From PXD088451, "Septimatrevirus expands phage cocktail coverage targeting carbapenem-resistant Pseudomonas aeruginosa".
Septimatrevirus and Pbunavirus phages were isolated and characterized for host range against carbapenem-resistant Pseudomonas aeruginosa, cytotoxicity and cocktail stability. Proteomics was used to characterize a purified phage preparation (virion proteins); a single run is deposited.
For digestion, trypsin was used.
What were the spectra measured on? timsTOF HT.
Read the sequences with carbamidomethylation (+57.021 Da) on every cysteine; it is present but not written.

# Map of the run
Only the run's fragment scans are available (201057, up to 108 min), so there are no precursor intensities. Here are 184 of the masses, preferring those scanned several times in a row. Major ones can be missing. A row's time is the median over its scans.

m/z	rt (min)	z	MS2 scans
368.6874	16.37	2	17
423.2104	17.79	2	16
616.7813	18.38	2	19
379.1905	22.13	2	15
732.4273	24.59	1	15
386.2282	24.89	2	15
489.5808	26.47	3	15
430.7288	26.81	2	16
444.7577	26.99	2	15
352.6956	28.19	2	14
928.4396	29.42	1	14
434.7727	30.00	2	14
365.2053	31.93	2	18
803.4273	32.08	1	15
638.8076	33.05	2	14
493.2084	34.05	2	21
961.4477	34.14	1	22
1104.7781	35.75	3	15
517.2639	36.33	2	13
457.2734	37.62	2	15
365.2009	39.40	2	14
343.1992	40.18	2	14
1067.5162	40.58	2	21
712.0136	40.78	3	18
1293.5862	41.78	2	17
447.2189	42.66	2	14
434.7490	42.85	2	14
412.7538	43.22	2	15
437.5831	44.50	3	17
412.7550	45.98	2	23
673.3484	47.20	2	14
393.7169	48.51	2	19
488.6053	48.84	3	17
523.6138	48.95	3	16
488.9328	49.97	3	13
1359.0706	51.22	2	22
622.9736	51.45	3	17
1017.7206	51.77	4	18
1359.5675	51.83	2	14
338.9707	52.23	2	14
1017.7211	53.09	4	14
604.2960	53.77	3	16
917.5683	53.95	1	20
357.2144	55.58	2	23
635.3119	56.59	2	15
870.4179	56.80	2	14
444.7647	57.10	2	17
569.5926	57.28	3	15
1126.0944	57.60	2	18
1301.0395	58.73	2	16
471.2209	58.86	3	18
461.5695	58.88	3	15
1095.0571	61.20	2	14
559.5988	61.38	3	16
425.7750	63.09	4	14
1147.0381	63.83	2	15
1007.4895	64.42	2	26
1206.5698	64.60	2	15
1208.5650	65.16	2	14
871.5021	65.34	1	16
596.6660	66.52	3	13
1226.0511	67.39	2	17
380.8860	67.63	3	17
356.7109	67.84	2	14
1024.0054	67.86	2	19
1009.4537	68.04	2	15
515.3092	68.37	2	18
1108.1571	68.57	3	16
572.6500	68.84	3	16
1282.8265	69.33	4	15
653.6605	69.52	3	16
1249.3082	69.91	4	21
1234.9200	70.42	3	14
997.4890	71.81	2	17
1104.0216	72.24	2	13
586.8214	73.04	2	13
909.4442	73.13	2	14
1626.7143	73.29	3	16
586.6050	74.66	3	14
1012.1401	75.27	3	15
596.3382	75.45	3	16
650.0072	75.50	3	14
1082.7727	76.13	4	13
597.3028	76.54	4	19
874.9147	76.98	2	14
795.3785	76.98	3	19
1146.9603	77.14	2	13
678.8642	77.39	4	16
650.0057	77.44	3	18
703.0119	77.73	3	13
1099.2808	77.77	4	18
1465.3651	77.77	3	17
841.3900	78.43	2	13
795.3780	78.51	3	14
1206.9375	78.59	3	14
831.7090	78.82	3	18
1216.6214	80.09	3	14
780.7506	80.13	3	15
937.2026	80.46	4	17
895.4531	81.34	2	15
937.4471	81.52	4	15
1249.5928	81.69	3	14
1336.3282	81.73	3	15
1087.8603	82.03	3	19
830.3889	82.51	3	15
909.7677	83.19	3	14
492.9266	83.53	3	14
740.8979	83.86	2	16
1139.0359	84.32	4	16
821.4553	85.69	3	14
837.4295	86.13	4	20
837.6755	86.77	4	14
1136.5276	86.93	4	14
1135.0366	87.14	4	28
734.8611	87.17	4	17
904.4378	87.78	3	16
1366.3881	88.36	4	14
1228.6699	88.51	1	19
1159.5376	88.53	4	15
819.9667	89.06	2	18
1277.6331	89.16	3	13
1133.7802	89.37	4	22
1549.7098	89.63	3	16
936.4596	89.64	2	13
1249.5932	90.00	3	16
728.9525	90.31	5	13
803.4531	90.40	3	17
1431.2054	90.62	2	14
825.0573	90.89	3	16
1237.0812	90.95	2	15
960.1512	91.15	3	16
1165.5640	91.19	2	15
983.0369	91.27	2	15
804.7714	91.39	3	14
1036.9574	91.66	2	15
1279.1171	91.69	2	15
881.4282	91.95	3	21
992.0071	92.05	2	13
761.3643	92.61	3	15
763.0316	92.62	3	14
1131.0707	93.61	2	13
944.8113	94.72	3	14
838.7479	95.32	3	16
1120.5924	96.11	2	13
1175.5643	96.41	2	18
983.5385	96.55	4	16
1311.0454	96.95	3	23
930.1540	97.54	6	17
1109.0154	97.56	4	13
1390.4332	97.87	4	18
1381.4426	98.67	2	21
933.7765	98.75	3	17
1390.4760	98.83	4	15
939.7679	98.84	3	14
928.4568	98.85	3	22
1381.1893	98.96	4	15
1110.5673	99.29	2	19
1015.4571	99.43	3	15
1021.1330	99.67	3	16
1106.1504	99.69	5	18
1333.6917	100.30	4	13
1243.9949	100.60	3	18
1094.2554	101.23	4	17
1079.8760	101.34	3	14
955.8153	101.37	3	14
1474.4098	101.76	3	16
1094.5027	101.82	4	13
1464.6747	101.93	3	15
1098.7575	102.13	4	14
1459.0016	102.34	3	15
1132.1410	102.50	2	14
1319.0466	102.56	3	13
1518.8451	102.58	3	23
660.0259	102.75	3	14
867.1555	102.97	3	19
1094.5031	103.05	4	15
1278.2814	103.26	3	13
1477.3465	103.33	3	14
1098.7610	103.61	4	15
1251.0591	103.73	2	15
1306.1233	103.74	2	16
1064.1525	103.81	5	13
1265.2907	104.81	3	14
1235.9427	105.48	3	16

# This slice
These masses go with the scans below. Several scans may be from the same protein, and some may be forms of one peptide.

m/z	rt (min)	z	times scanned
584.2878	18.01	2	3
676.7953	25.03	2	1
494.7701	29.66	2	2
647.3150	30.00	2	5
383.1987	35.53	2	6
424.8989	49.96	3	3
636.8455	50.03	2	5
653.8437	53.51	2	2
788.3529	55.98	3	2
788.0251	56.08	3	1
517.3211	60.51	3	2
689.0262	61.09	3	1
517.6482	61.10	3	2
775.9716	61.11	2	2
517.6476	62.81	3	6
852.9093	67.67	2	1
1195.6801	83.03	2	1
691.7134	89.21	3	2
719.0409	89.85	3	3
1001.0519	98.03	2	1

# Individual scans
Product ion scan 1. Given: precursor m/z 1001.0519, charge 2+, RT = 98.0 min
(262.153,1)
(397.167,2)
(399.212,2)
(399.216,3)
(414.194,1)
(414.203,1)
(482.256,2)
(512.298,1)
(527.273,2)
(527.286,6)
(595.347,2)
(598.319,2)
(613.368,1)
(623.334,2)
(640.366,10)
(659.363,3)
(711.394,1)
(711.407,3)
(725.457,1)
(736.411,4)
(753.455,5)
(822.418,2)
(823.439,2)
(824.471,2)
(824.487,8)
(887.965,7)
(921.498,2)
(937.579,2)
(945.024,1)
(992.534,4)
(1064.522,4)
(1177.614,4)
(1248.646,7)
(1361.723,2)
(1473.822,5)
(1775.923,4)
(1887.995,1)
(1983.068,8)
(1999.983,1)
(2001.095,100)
Annotation: 262.153 -> y2 +SR | 399.212 -> y3 +H | 512.298 -> y4 +L | 659.363 -> y5 +F | 822.418 -> y6 +Y | 1064.522 -> y8 +NQ | 1177.614 -> y9 +I | 1248.646 -> y10 +A | 1361.723 -> y11 +I | 887.965 -> y15++ | 1887.995 -> y16 +L | 527.286 -> b5 | 640.366 -> b6 +L | 753.455 -> b7 +I | 824.487 -> b8 +A | 937.579 -> b9 +I | 623.334 -> b6-NH3 | 736.411 -> b7-NH3 | 725.457 -> a7 | 992.534 -> p-NH3++ | 2001.095 -> p
Peptide call: ILGNELIAINQYFLHSR
Confidence: firm, 99%

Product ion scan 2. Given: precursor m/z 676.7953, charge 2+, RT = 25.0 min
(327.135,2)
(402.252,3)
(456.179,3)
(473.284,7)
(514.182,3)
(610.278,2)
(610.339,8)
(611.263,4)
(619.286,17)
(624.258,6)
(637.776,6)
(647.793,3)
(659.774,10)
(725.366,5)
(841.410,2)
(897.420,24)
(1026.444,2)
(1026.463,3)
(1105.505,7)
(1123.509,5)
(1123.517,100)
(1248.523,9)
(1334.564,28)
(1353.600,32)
Annotation: 402.252 -> y3 +NIR | 473.284 -> y4 +A | 610.339 -> y5 +H | 725.366 -> y6 +D | 897.420 -> y8 +GD | 1026.463 -> y9 +E | 1123.509 -> y10 +P | 619.286 -> y11++ +N | 327.135 -> b3 +DNP | 456.179 -> b4 +E | 1105.505 -> y10-H2O | 610.278 -> y11-H2O++ | 514.182 -> int. PEGDD
Peptide call: DNPEGDDHANIR
Confidence: firm, 99%

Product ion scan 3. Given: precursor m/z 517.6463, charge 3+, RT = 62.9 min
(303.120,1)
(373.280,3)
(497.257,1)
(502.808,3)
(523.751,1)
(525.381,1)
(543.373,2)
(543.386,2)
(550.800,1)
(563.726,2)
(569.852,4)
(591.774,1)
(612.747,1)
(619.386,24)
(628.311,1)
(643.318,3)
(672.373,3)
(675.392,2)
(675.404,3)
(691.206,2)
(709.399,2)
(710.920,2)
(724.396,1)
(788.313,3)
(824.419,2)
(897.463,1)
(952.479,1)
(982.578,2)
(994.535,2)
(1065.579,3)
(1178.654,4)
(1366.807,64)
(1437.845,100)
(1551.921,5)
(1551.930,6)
Annotation: 373.280 -> y3 +ILK | 543.386 -> y5 +GI | 569.852 -> y10++ | 619.386 -> y11++ +V | 1366.807 -> y12 +E | 1437.845 -> y13 +A | 1065.579 -> b10 | 1178.654 -> b11 +I | 675.392 -> y12-NH3++
Peptide call: IAEVRPQVN[Deamidated]GIILK
Confidence: good, 95%

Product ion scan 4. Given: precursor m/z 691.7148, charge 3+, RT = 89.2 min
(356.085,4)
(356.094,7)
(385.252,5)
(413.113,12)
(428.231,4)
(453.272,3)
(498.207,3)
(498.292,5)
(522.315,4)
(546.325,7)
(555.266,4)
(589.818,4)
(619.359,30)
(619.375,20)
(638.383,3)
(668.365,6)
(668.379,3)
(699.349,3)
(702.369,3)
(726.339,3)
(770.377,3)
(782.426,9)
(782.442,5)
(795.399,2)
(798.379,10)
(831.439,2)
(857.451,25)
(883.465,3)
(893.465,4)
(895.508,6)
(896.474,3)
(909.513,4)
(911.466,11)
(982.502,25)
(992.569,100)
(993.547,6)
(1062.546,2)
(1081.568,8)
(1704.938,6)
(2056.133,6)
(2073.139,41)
Annotation: 385.252 -> y3 +PLR | 522.315 -> y4 +H | 619.375 -> y5 +P | 782.426 -> y6 +Y | 895.508 -> y7 +L | 992.569 -> y8 +P | 546.325 -> y9++ +V | 638.383 -> y11++ +LA | 1704.938 -> y15 | 909.513 -> y16++ +L | 798.379 -> b8 | 911.466 -> b9 +L | 982.502 -> b10 +A | 1081.568 -> b11 +V | 893.465 -> b17++ | 883.465 -> a9 | 2073.139 -> p | 428.231 -> int. GWLA
Peptide call: APSLGEGWLAVPLYPHPLR
Confidence: firm, 99%

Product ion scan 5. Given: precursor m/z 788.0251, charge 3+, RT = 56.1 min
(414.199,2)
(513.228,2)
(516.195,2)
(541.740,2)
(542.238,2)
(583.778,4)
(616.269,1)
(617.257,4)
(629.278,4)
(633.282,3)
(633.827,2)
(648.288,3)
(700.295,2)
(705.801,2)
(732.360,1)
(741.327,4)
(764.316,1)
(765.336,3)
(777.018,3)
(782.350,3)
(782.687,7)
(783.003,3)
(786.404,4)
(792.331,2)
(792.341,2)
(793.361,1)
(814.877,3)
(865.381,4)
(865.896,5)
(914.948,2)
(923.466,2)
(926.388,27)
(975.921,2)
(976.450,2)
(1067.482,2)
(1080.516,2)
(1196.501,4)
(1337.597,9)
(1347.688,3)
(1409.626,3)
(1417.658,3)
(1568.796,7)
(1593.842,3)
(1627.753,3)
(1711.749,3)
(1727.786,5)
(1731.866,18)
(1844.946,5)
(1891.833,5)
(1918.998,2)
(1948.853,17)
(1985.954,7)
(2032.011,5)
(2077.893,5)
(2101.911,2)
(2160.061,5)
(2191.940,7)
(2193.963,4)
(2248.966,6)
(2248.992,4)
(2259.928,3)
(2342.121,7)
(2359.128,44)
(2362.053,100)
Annotation: 700.295 -> y6 | 926.388 -> y8 +PE | 513.228 -> y9++ +V | 541.740 -> y10++ +G | 1196.501 -> y11 +N | 648.288 -> y12++ +V | 1409.626 -> y13 +N | 1627.753 -> y15 +FA | 1891.833 -> y17 +YT | 1948.853 -> y18 +G | 2077.893 -> y19 +E | 2191.940 -> y20 +N | 2248.966 -> y21 +G | 414.199 -> b4 | 1067.482 -> b10 | 1337.597 -> b13 +VNG | 1711.749 -> y16-NH3 | 616.269 -> b6-H2O | 617.257 -> b6-NH3 | 865.381 -> b8-NH3 | 782.350 -> p-NH3+++ | 2362.053 -> p | 782.687 -> p-NH3+++ 13C
Peptide call: LGNEGYTFANVNGVPEAHDDDK
Confidence: firm, 99%

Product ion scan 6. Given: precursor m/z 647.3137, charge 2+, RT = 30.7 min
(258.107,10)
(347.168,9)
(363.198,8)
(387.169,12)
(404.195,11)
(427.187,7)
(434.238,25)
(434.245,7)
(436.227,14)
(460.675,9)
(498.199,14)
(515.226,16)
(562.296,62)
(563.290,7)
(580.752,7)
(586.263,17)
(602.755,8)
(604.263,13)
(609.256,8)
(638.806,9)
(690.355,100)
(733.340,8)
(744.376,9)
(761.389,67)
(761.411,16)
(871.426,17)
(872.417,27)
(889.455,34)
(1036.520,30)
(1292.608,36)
Annotation: 363.198 -> y3 +STR | 434.238 -> y4 +A | 562.296 -> y6 +GA | 690.355 -> y7 +Q | 761.389 -> y8 +A | 889.455 -> y9 +Q | 1036.520 -> y10 +F | 258.107 -> b2 +EQ | 604.263 -> b5 +FQA | 744.376 -> y8-NH3 | 871.426 -> y9-H2O | 872.417 -> y9-NH3 | 436.227 -> y9-H2O++ | 387.169 -> b3-H2O | 515.226 -> b4-H2O | 586.263 -> b5-H2O | 638.806 -> p-NH3++ | 404.195 -> int. QFQ
Peptide call: EQFQAQGAASTR
Confidence: firm, 99%

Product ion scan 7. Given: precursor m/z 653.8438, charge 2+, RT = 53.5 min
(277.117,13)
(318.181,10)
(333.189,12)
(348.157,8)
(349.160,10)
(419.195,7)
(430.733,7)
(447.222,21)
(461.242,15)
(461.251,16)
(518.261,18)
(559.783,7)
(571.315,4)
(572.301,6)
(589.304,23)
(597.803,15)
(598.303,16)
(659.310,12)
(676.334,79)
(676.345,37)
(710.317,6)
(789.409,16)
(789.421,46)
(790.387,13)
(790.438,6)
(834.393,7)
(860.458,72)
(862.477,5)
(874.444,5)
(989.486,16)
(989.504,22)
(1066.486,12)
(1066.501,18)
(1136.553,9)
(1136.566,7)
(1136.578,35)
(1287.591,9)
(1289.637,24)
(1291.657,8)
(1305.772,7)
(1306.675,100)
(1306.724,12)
Annotation: 333.189 -> y3 +ASR | 461.251 -> y4 +Q | 589.304 -> y5 +Q | 676.334 -> y6 +S | 789.421 -> y7 +L | 860.458 -> y8 +A | 430.733 -> y8++ | 989.504 -> y9 +E | 1136.566 -> y10 +F | 318.181 -> b3 +AVF | 447.222 -> b4 +E | 518.261 -> b5 +A | 659.310 -> y6-NH3 | 559.783 -> y10-H2O++ | 1306.675 -> p | 277.117 -> int. FE | 348.157 -> int. FEA | 461.242 -> int. FEAL
Peptide call: AVFEALSQQASR
Confidence: firm, 99%

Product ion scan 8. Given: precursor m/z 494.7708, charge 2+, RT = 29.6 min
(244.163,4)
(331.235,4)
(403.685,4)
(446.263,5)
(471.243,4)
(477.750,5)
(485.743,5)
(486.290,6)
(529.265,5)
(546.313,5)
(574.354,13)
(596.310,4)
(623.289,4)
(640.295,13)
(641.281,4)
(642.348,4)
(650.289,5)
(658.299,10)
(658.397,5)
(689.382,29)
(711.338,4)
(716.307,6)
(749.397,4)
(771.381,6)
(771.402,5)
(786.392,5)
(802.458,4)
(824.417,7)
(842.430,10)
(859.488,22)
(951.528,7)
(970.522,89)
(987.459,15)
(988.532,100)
Annotation: 331.235 -> y3 +LAK | 446.263 -> y4 +D | 574.354 -> y5 +K | 689.382 -> y6 +D | 802.458 -> y7 +I | 859.488 -> y8 +G | 658.299 -> b6 | 771.381 -> b7 +L | 842.430 -> b8 +A | 640.295 -> b6-H2O | 641.281 -> b6-NH3 | 824.417 -> b8-H2O | 988.532 -> p
Peptide call: EGIDKDLAK
Confidence: firm, 99%

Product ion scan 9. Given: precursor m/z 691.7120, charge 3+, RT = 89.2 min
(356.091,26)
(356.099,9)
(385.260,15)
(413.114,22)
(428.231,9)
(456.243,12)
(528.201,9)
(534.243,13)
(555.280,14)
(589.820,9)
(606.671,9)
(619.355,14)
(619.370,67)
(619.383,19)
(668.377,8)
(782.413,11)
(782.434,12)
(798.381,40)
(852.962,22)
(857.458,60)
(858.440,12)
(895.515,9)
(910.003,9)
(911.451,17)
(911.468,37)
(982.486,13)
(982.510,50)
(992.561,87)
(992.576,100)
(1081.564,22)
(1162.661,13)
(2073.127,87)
The same precursor as scan 4 and at about the same time. Recurring here: that scan's b9, b10, b11, y3, y5, y6, y7 and y8.
Annotation: 385.260 -> y3 +PLR | 619.370 -> y5 +PH | 782.434 -> y6 +Y | 895.515 -> y7 +L | 992.561 -> y8 +P | 1162.661 -> y10 +AV | 852.962 -> y15++ | 555.280 -> b6 | 798.381 -> b8 +GW | 911.468 -> b9 +L | 982.510 -> b10 +A | 1081.564 -> b11 +V | 2073.127 -> p | 428.231 -> int. GWLA
Peptide call: APSLGEGWLAVPLYPHPLR
Confidence: good, 95%

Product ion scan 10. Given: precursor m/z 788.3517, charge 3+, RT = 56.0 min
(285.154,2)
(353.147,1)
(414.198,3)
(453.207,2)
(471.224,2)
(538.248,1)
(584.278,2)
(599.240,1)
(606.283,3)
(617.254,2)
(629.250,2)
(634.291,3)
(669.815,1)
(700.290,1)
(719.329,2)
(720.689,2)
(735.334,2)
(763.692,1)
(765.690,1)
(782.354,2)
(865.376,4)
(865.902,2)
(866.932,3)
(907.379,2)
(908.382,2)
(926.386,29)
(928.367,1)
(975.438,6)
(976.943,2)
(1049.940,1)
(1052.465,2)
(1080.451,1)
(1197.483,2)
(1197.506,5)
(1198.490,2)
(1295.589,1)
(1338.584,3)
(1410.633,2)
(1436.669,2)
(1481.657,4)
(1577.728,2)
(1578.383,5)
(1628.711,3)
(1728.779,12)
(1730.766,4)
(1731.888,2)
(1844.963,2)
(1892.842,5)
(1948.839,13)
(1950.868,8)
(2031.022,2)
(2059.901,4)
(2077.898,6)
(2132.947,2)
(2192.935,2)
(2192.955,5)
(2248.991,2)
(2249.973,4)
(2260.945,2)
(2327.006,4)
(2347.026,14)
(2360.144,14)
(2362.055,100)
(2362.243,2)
Compared with scan 5, this peptide measures about 0.98 Da heavier. Recurring here: that scan's b4, y6 and y8. Shifted by that mass: that scan's b13 to 1338.584, y11 to 1197.506, y13 to 1410.633, y15 to 1628.711, y17 to 1892.842.
Annotation: 629.250 -> y5 | 700.290 -> y6 +A | 926.386 -> y8 +PE | 1197.506 -> y11 +N[Deamidated]GV | 1410.633 -> y13 +NV | 1481.657 -> y14 +A | 1628.711 -> y15 +F | 865.376 -> y16++ +T | 1892.842 -> y17 +Y | 975.438 -> y18++ +G | 2192.935 -> y20 +NE | 2249.973 -> y21 +G | 285.154 -> b3 +LGN | 414.198 -> b4 +E | 471.224 -> b5 +G | 634.291 -> b6 +Y | 735.334 -> b7 +T | 1338.584 -> b13 | 908.382 -> y8-H2O | 453.207 -> b5-H2O | 617.254 -> b6-NH3 | 782.354 -> p-H2O+++
Peptide call: LGNEGYTFANVN[Deamidated]GVPEAHDDDK
Confidence: good, 85%
Next best: LGNEGYTFAN[Deamidated]VNGVPEAHDDDK (speculative, 10%)
The doubt is over which residue is modified.

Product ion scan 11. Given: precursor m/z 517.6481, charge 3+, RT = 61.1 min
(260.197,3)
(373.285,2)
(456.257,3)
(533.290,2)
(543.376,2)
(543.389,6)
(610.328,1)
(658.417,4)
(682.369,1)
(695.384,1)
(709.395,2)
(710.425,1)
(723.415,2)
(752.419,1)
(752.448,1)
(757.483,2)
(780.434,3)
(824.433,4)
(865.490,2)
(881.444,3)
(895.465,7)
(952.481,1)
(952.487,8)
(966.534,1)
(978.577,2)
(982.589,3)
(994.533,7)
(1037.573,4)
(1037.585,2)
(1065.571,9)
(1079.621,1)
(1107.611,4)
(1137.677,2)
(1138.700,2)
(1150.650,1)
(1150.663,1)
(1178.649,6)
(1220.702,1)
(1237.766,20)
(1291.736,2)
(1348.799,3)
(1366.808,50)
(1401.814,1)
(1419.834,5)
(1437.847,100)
Same precursor as scan 3, but 2 min earlier. Recurring here: scan 3's b10, b11, y3, y5, y12 and y13.
Annotation: 260.197 -> y2 +LK | 373.285 -> y3 +I | 543.389 -> y5 +GI | 658.417 -> y6 +N[Deamidated] | 757.483 -> y7 +V | 982.589 -> y9 +PQ | 1138.700 -> y10 +R | 1237.766 -> y11 +V | 1366.808 -> y12 +E | 1437.847 -> y13 +A | 1065.571 -> b10 | 533.290 -> b10++ | 1178.649 -> b11 +I | 1291.736 -> b12 +I | 1348.799 -> y12-H2O | 1419.834 -> y13-H2O | 710.425 -> y13-H2O++ | 1037.573 -> a10 | 1150.663 -> a11 | 456.257 -> int. AEVR
Peptide call: IAEVRPQVN[Deamidated]GIILK
Confidence: firm, 99%

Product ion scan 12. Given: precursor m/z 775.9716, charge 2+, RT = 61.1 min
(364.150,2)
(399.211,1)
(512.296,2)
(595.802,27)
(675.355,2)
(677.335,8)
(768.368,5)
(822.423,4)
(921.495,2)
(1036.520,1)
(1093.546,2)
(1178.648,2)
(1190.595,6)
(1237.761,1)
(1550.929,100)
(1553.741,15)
Annotation: 1237.761 -> y11 | 1178.648 -> b11 | 1550.929 -> p
Peptide call: IAEVRPQVN[Deamidated]GIILK
Confidence: tentative, 40%

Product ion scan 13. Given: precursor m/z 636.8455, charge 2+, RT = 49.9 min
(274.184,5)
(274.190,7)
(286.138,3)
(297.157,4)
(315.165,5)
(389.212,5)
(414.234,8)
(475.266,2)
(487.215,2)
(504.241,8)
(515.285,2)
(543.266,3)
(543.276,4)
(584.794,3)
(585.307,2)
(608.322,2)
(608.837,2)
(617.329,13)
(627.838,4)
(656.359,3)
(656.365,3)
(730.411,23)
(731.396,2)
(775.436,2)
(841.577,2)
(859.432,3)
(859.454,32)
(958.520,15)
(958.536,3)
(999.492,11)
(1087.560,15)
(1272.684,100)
Annotation: 274.184 -> y2 +VR | 389.212 -> y3 +D | 504.241 -> y4 +D | 617.329 -> y5 +I | 730.411 -> y6 +L | 859.454 -> y7 +E | 958.520 -> y8 +V | 1087.560 -> y9 +E | 608.322 -> y10++ +K | 315.165 -> b3 +GKE | 414.234 -> b4 +V | 543.276 -> b5 +E | 656.359 -> b6 +L | 999.492 -> b9 +IDD | 487.215 -> y4-NH3 | 297.157 -> b3-H2O | 515.285 -> a5 | 627.838 -> p-H2O++ | 1272.684 -> p
Peptide call: GKEVELIDDVR
Confidence: firm, 99%

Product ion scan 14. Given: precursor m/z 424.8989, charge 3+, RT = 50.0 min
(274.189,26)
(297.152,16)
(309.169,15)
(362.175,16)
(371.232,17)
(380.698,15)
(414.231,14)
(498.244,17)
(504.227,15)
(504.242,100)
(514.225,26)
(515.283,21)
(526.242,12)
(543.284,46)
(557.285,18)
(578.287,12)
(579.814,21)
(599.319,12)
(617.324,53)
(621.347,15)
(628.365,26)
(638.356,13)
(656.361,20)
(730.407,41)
Same neutral mass as scan 13, at another charge and at about the same time. The peaks in common include that scan's b4, b5, b6, y2, y4, y5 and y6.
Annotation: 274.189 -> y2 +VR | 504.242 -> y4 +DD | 617.324 -> y5 +I | 309.169 -> y5++ | 730.407 -> y6 +L | 414.231 -> b4 | 543.284 -> b5 +E | 656.361 -> b6 +L | 599.319 -> y5-H2O | 297.152 -> b3-H2O | 526.242 -> b5-NH3 | 638.356 -> b6-H2O | 515.283 -> a5 | 628.365 -> a6
Peptide call: GKEVELIDDVR
Confidence: firm, 99%

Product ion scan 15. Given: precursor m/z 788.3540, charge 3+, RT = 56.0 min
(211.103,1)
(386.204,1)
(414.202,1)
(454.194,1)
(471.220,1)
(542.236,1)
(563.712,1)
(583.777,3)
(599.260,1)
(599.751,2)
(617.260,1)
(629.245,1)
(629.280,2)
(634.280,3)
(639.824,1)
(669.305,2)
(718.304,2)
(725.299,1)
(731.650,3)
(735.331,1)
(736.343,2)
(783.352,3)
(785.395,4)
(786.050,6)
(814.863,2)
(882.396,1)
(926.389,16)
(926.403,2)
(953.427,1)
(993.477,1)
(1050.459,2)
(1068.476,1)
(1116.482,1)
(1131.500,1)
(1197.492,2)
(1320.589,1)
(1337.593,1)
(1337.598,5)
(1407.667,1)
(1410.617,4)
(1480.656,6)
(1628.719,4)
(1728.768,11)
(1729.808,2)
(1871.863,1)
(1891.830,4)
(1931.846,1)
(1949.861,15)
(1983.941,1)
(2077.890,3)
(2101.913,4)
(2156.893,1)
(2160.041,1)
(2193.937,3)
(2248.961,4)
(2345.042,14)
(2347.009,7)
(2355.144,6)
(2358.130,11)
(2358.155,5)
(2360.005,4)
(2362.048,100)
The same precursor as scan 10 and at about the same time. Shared peaks include scan 10's b5, b6, b7, y5, y8, y11, y13 and y15.
Annotation: 629.245 -> y5 | 926.389 -> y8 +PEA | 1197.492 -> y11 +N[Deamidated]GV | 599.260 -> y11++ | 1410.617 -> y13 +NV | 1628.719 -> y15 +FA | 814.863 -> y15++ | 1949.861 -> y18 +GYT | 731.650 -> y20+++ +NE | 414.202 -> b4 | 471.220 -> b5 +G | 634.280 -> b6 +Y | 735.331 -> b7 +T | 882.396 -> b8 +F | 953.427 -> b9 +A | 1871.863 -> b18 | 2101.913 -> b20 +DD | 1931.846 -> y18-H2O | 1116.482 -> y21-H2O++ | 454.194 -> b5-NH3 | 617.260 -> b6-NH3 | 718.304 -> b7-NH3 | 1050.459 -> b10-NH3 | 1320.589 -> b13-H2O | 386.204 -> a4
Peptide call: LGNEGYTFANVN[Deamidated]GVPEAHDDDK
Confidence: tentative, 60%

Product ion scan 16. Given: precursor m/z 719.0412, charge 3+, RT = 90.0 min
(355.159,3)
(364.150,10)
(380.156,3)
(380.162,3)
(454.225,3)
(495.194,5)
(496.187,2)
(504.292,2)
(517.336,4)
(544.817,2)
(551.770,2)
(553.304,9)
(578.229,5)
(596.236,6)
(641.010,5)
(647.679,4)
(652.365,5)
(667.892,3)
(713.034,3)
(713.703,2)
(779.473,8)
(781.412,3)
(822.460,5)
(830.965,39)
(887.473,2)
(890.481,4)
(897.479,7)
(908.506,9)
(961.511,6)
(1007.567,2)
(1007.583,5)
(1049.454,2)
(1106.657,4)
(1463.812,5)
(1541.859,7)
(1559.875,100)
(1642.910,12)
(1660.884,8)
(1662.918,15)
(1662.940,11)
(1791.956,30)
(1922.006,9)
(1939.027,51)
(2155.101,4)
Annotation: 517.336 -> y4 | 779.473 -> y6 +YV | 908.506 -> y7 +E | 1007.583 -> y8 +V | 504.292 -> y8++ | 1106.657 -> y9 +V | 1559.875 -> y13 | 1660.884 -> y14 +T | 830.965 -> y14++ | 1791.956 -> y15 +M | 1939.027 -> y16 +F | 364.150 -> b3 +SEF | 495.194 -> b4 +M | 596.236 -> b5 +T | 1049.454 -> b9 | 890.481 -> y7-H2O | 544.817 -> y9-H2O++ | 1541.859 -> y13-H2O | 1642.910 -> y14-H2O | 822.460 -> y14-NH3++ | 887.473 -> y15-H2O++ | 1922.006 -> y16-NH3 | 961.511 -> y16-NH3++ | 578.229 -> b5-H2O | 713.034 -> p-H2O+++ | 2155.101 -> p | 355.159 -> int. PEQ | 380.162 -> int. FMT | 652.365 -> int. PEQVVV
Peptide call: SEFMTPEQVVVEYVELKK
Confidence: firm, 99%

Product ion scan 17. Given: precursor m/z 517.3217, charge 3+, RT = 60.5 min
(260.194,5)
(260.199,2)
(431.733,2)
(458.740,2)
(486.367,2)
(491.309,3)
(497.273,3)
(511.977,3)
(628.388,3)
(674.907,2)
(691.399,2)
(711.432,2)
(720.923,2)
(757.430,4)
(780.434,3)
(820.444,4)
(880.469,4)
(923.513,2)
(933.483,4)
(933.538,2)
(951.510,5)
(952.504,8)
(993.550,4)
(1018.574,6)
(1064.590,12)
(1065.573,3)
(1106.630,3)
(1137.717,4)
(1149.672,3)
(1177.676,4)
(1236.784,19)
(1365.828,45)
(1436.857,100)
Relative to scan 3, this peptide measures about 0.97 Da lighter. Moved by the same mass: that scan's b10 to 1064.590, b11 to 1177.676, y12 to 1365.828, y13 to 1436.857.
Annotation: 260.199 -> y2 +LK | 486.367 -> y4 +II | 491.309 -> y9++ | 1137.717 -> y10 +R | 1236.784 -> y11 +V | 1365.828 -> y12 +E | 1436.857 -> y13 +A | 1064.590 -> b10 | 1177.676 -> b11 +I | 674.907 -> y12-NH3++ | 1149.672 -> a11
Peptide call: IAEVRPQVNGIILK
Confidence: firm, 99%

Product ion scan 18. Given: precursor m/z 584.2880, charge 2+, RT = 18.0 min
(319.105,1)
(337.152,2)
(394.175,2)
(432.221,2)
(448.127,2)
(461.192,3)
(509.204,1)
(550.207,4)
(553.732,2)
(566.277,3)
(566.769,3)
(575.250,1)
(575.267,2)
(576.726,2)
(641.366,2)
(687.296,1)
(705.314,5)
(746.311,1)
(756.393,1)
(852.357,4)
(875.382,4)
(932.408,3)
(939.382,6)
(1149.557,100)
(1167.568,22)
Annotation: -
Peptide call: no peptide assigned

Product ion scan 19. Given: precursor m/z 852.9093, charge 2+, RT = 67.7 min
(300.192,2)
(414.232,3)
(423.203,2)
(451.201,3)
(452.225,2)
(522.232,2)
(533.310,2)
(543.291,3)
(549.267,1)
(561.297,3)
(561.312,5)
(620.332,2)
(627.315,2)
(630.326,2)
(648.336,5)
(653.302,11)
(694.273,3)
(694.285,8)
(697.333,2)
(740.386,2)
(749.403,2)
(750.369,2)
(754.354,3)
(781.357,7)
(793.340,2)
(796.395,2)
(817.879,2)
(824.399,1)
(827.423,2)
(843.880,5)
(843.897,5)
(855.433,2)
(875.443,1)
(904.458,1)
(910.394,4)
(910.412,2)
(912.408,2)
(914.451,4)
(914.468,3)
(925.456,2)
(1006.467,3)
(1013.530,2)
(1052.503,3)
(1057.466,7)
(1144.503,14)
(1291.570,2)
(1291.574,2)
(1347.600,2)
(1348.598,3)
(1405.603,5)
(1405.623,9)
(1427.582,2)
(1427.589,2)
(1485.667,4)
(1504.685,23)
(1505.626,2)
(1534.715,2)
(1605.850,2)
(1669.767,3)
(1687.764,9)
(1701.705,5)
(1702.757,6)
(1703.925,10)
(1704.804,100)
Annotation: 452.225 -> y3 +YNR | 653.302 -> y5 +SN | 781.357 -> y6 +Q | 910.394 -> y7 +E | 1057.466 -> y8 +F | 1144.503 -> y9 +S | 1291.570 -> y10 +F | 1348.598 -> y11 +G | 1405.603 -> y12 +G | 1504.685 -> y13 +V | 300.192 -> b3 +SLV | 414.232 -> b5 +GG | 561.297 -> b6 +F | 648.336 -> b7 +S | 1052.503 -> b10 +FEQ | 543.291 -> b6-H2O | 630.326 -> b7-H2O | 533.310 -> a6 | 843.897 -> p-H2O++ | 1704.804 -> p
Peptide call: SLVGGFSFEQSNYNR
Confidence: firm, 99%

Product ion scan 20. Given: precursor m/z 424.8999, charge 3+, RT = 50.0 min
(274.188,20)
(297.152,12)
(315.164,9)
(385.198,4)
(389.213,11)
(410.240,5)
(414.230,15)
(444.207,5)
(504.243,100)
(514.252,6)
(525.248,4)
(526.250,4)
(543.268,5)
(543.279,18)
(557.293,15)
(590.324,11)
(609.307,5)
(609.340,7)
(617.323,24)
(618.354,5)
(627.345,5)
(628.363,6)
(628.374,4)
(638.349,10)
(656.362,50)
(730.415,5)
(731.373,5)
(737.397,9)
Same neutral mass as scan 13, at another charge and at about the same time. Recurring here: scan 13's b4, b5, b6, y2, y3, y4, y5 and y6.
Annotation: 274.188 -> y2 +VR | 389.213 -> y3 +D | 504.243 -> y4 +D | 617.323 -> y5 +I | 730.415 -> y6 +L | 315.164 -> b3 +GKE | 414.230 -> b4 +V | 543.279 -> b5 +E | 656.362 -> b6 +L | 297.152 -> b3-H2O | 526.250 -> b5-NH3 | 638.349 -> b6-H2O | 628.363 -> a6
Peptide call: GKEVELIDDVR
Confidence: firm, 99%

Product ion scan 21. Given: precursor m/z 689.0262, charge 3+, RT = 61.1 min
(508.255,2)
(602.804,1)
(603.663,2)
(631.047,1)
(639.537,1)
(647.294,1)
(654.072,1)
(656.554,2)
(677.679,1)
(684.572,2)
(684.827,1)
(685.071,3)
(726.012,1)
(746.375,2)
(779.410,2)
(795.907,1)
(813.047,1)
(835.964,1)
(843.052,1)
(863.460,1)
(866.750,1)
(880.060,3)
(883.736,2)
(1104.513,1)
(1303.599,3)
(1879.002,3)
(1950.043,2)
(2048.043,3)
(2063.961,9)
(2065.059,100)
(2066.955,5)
Annotation: 647.294 -> y6 | 746.375 -> y7 +V | 779.410 -> y14++ | 835.964 -> y15++ +I | 1879.002 -> y17 +AH | 1950.043 -> y18 +A | 508.255 -> b5 | 863.460 -> b8 +LIE | 795.907 -> b15++ | 2065.059 -> p
Peptide call: DAAHILIEVNDKVGDEQAK
Confidence: good, 90%

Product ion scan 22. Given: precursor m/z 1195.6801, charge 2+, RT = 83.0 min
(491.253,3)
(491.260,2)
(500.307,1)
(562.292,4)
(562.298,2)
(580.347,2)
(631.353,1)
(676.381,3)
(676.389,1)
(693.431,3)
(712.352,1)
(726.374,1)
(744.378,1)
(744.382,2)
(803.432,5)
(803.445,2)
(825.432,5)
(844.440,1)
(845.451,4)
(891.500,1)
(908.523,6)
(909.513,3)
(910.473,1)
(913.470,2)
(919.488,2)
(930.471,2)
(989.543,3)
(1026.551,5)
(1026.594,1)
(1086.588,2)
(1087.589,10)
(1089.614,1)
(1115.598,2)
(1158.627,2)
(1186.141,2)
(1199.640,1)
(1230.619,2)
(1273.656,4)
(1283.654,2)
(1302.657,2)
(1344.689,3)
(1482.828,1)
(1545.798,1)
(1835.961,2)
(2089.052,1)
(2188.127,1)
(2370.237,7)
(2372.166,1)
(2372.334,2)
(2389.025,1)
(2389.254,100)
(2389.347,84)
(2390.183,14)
Annotation: 1026.594 -> y9 | 580.347 -> b6 | 693.431 -> b7 +L | 908.523 -> b9 +SQ | 891.500 -> b9-NH3 | 2389.347 -> p
Peptide call: LIANPALSQPALSSPQTAEVLLR with an M+1 precursor
Confidence: tentative, 60%

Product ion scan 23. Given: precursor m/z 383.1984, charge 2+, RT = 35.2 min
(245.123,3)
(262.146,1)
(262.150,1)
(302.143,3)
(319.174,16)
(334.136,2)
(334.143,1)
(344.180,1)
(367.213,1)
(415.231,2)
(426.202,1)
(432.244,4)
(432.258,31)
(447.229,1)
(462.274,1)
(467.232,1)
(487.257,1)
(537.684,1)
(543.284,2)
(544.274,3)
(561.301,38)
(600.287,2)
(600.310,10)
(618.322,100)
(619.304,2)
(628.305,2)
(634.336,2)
Annotation: 262.150 -> y2 +SR | 319.174 -> y3 +G | 432.258 -> y4 +L | 561.301 -> y5 +E | 618.322 -> y6 +G | 334.143 -> b3 +FGE | 447.229 -> b4 +L | 245.123 -> y2-NH3 | 302.143 -> y3-NH3 | 415.231 -> y4-NH3 | 543.284 -> y5-H2O | 544.274 -> y5-NH3 | 600.310 -> y6-H2O
Peptide call: FGELGSR
Confidence: firm, 99%

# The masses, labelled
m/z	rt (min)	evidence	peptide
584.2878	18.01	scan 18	not assigned
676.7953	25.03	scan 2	DNPEGDDHANIR
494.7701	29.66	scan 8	EGIDKDLAK
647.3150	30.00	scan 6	EQFQAQGAASTR
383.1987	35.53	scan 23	FGELGSR
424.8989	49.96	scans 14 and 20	GKEVELIDDVR
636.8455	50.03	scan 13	GKEVELIDDVR
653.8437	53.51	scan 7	AVFEALSQQASR
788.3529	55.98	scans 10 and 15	LGNEGYTFANVN[Deamidated]GVPEAHDDDK (site uncertain)
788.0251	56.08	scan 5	LGNEGYTFANVNGVPEAHDDDK
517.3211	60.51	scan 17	IAEVRPQVNGIILK
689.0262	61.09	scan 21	DAAHILIEVNDKVGDEQAK
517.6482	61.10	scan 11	IAEVRPQVN[Deamidated]GIILK
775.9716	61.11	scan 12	IAEVRPQVN[Deamidated]GIILK (only a guess)
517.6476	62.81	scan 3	IAEVRPQVN[Deamidated]GIILK
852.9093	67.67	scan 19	SLVGGFSFEQSNYNR
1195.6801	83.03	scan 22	LIANPALSQPALSSPQTAEVLLR with an M+1 precursor (uncertain)
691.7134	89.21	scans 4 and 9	APSLGEGWLAVPLYPHPLR
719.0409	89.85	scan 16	SEFMTPEQVVVEYVELKK
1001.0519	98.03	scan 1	ILGNELIAINQYFLHSR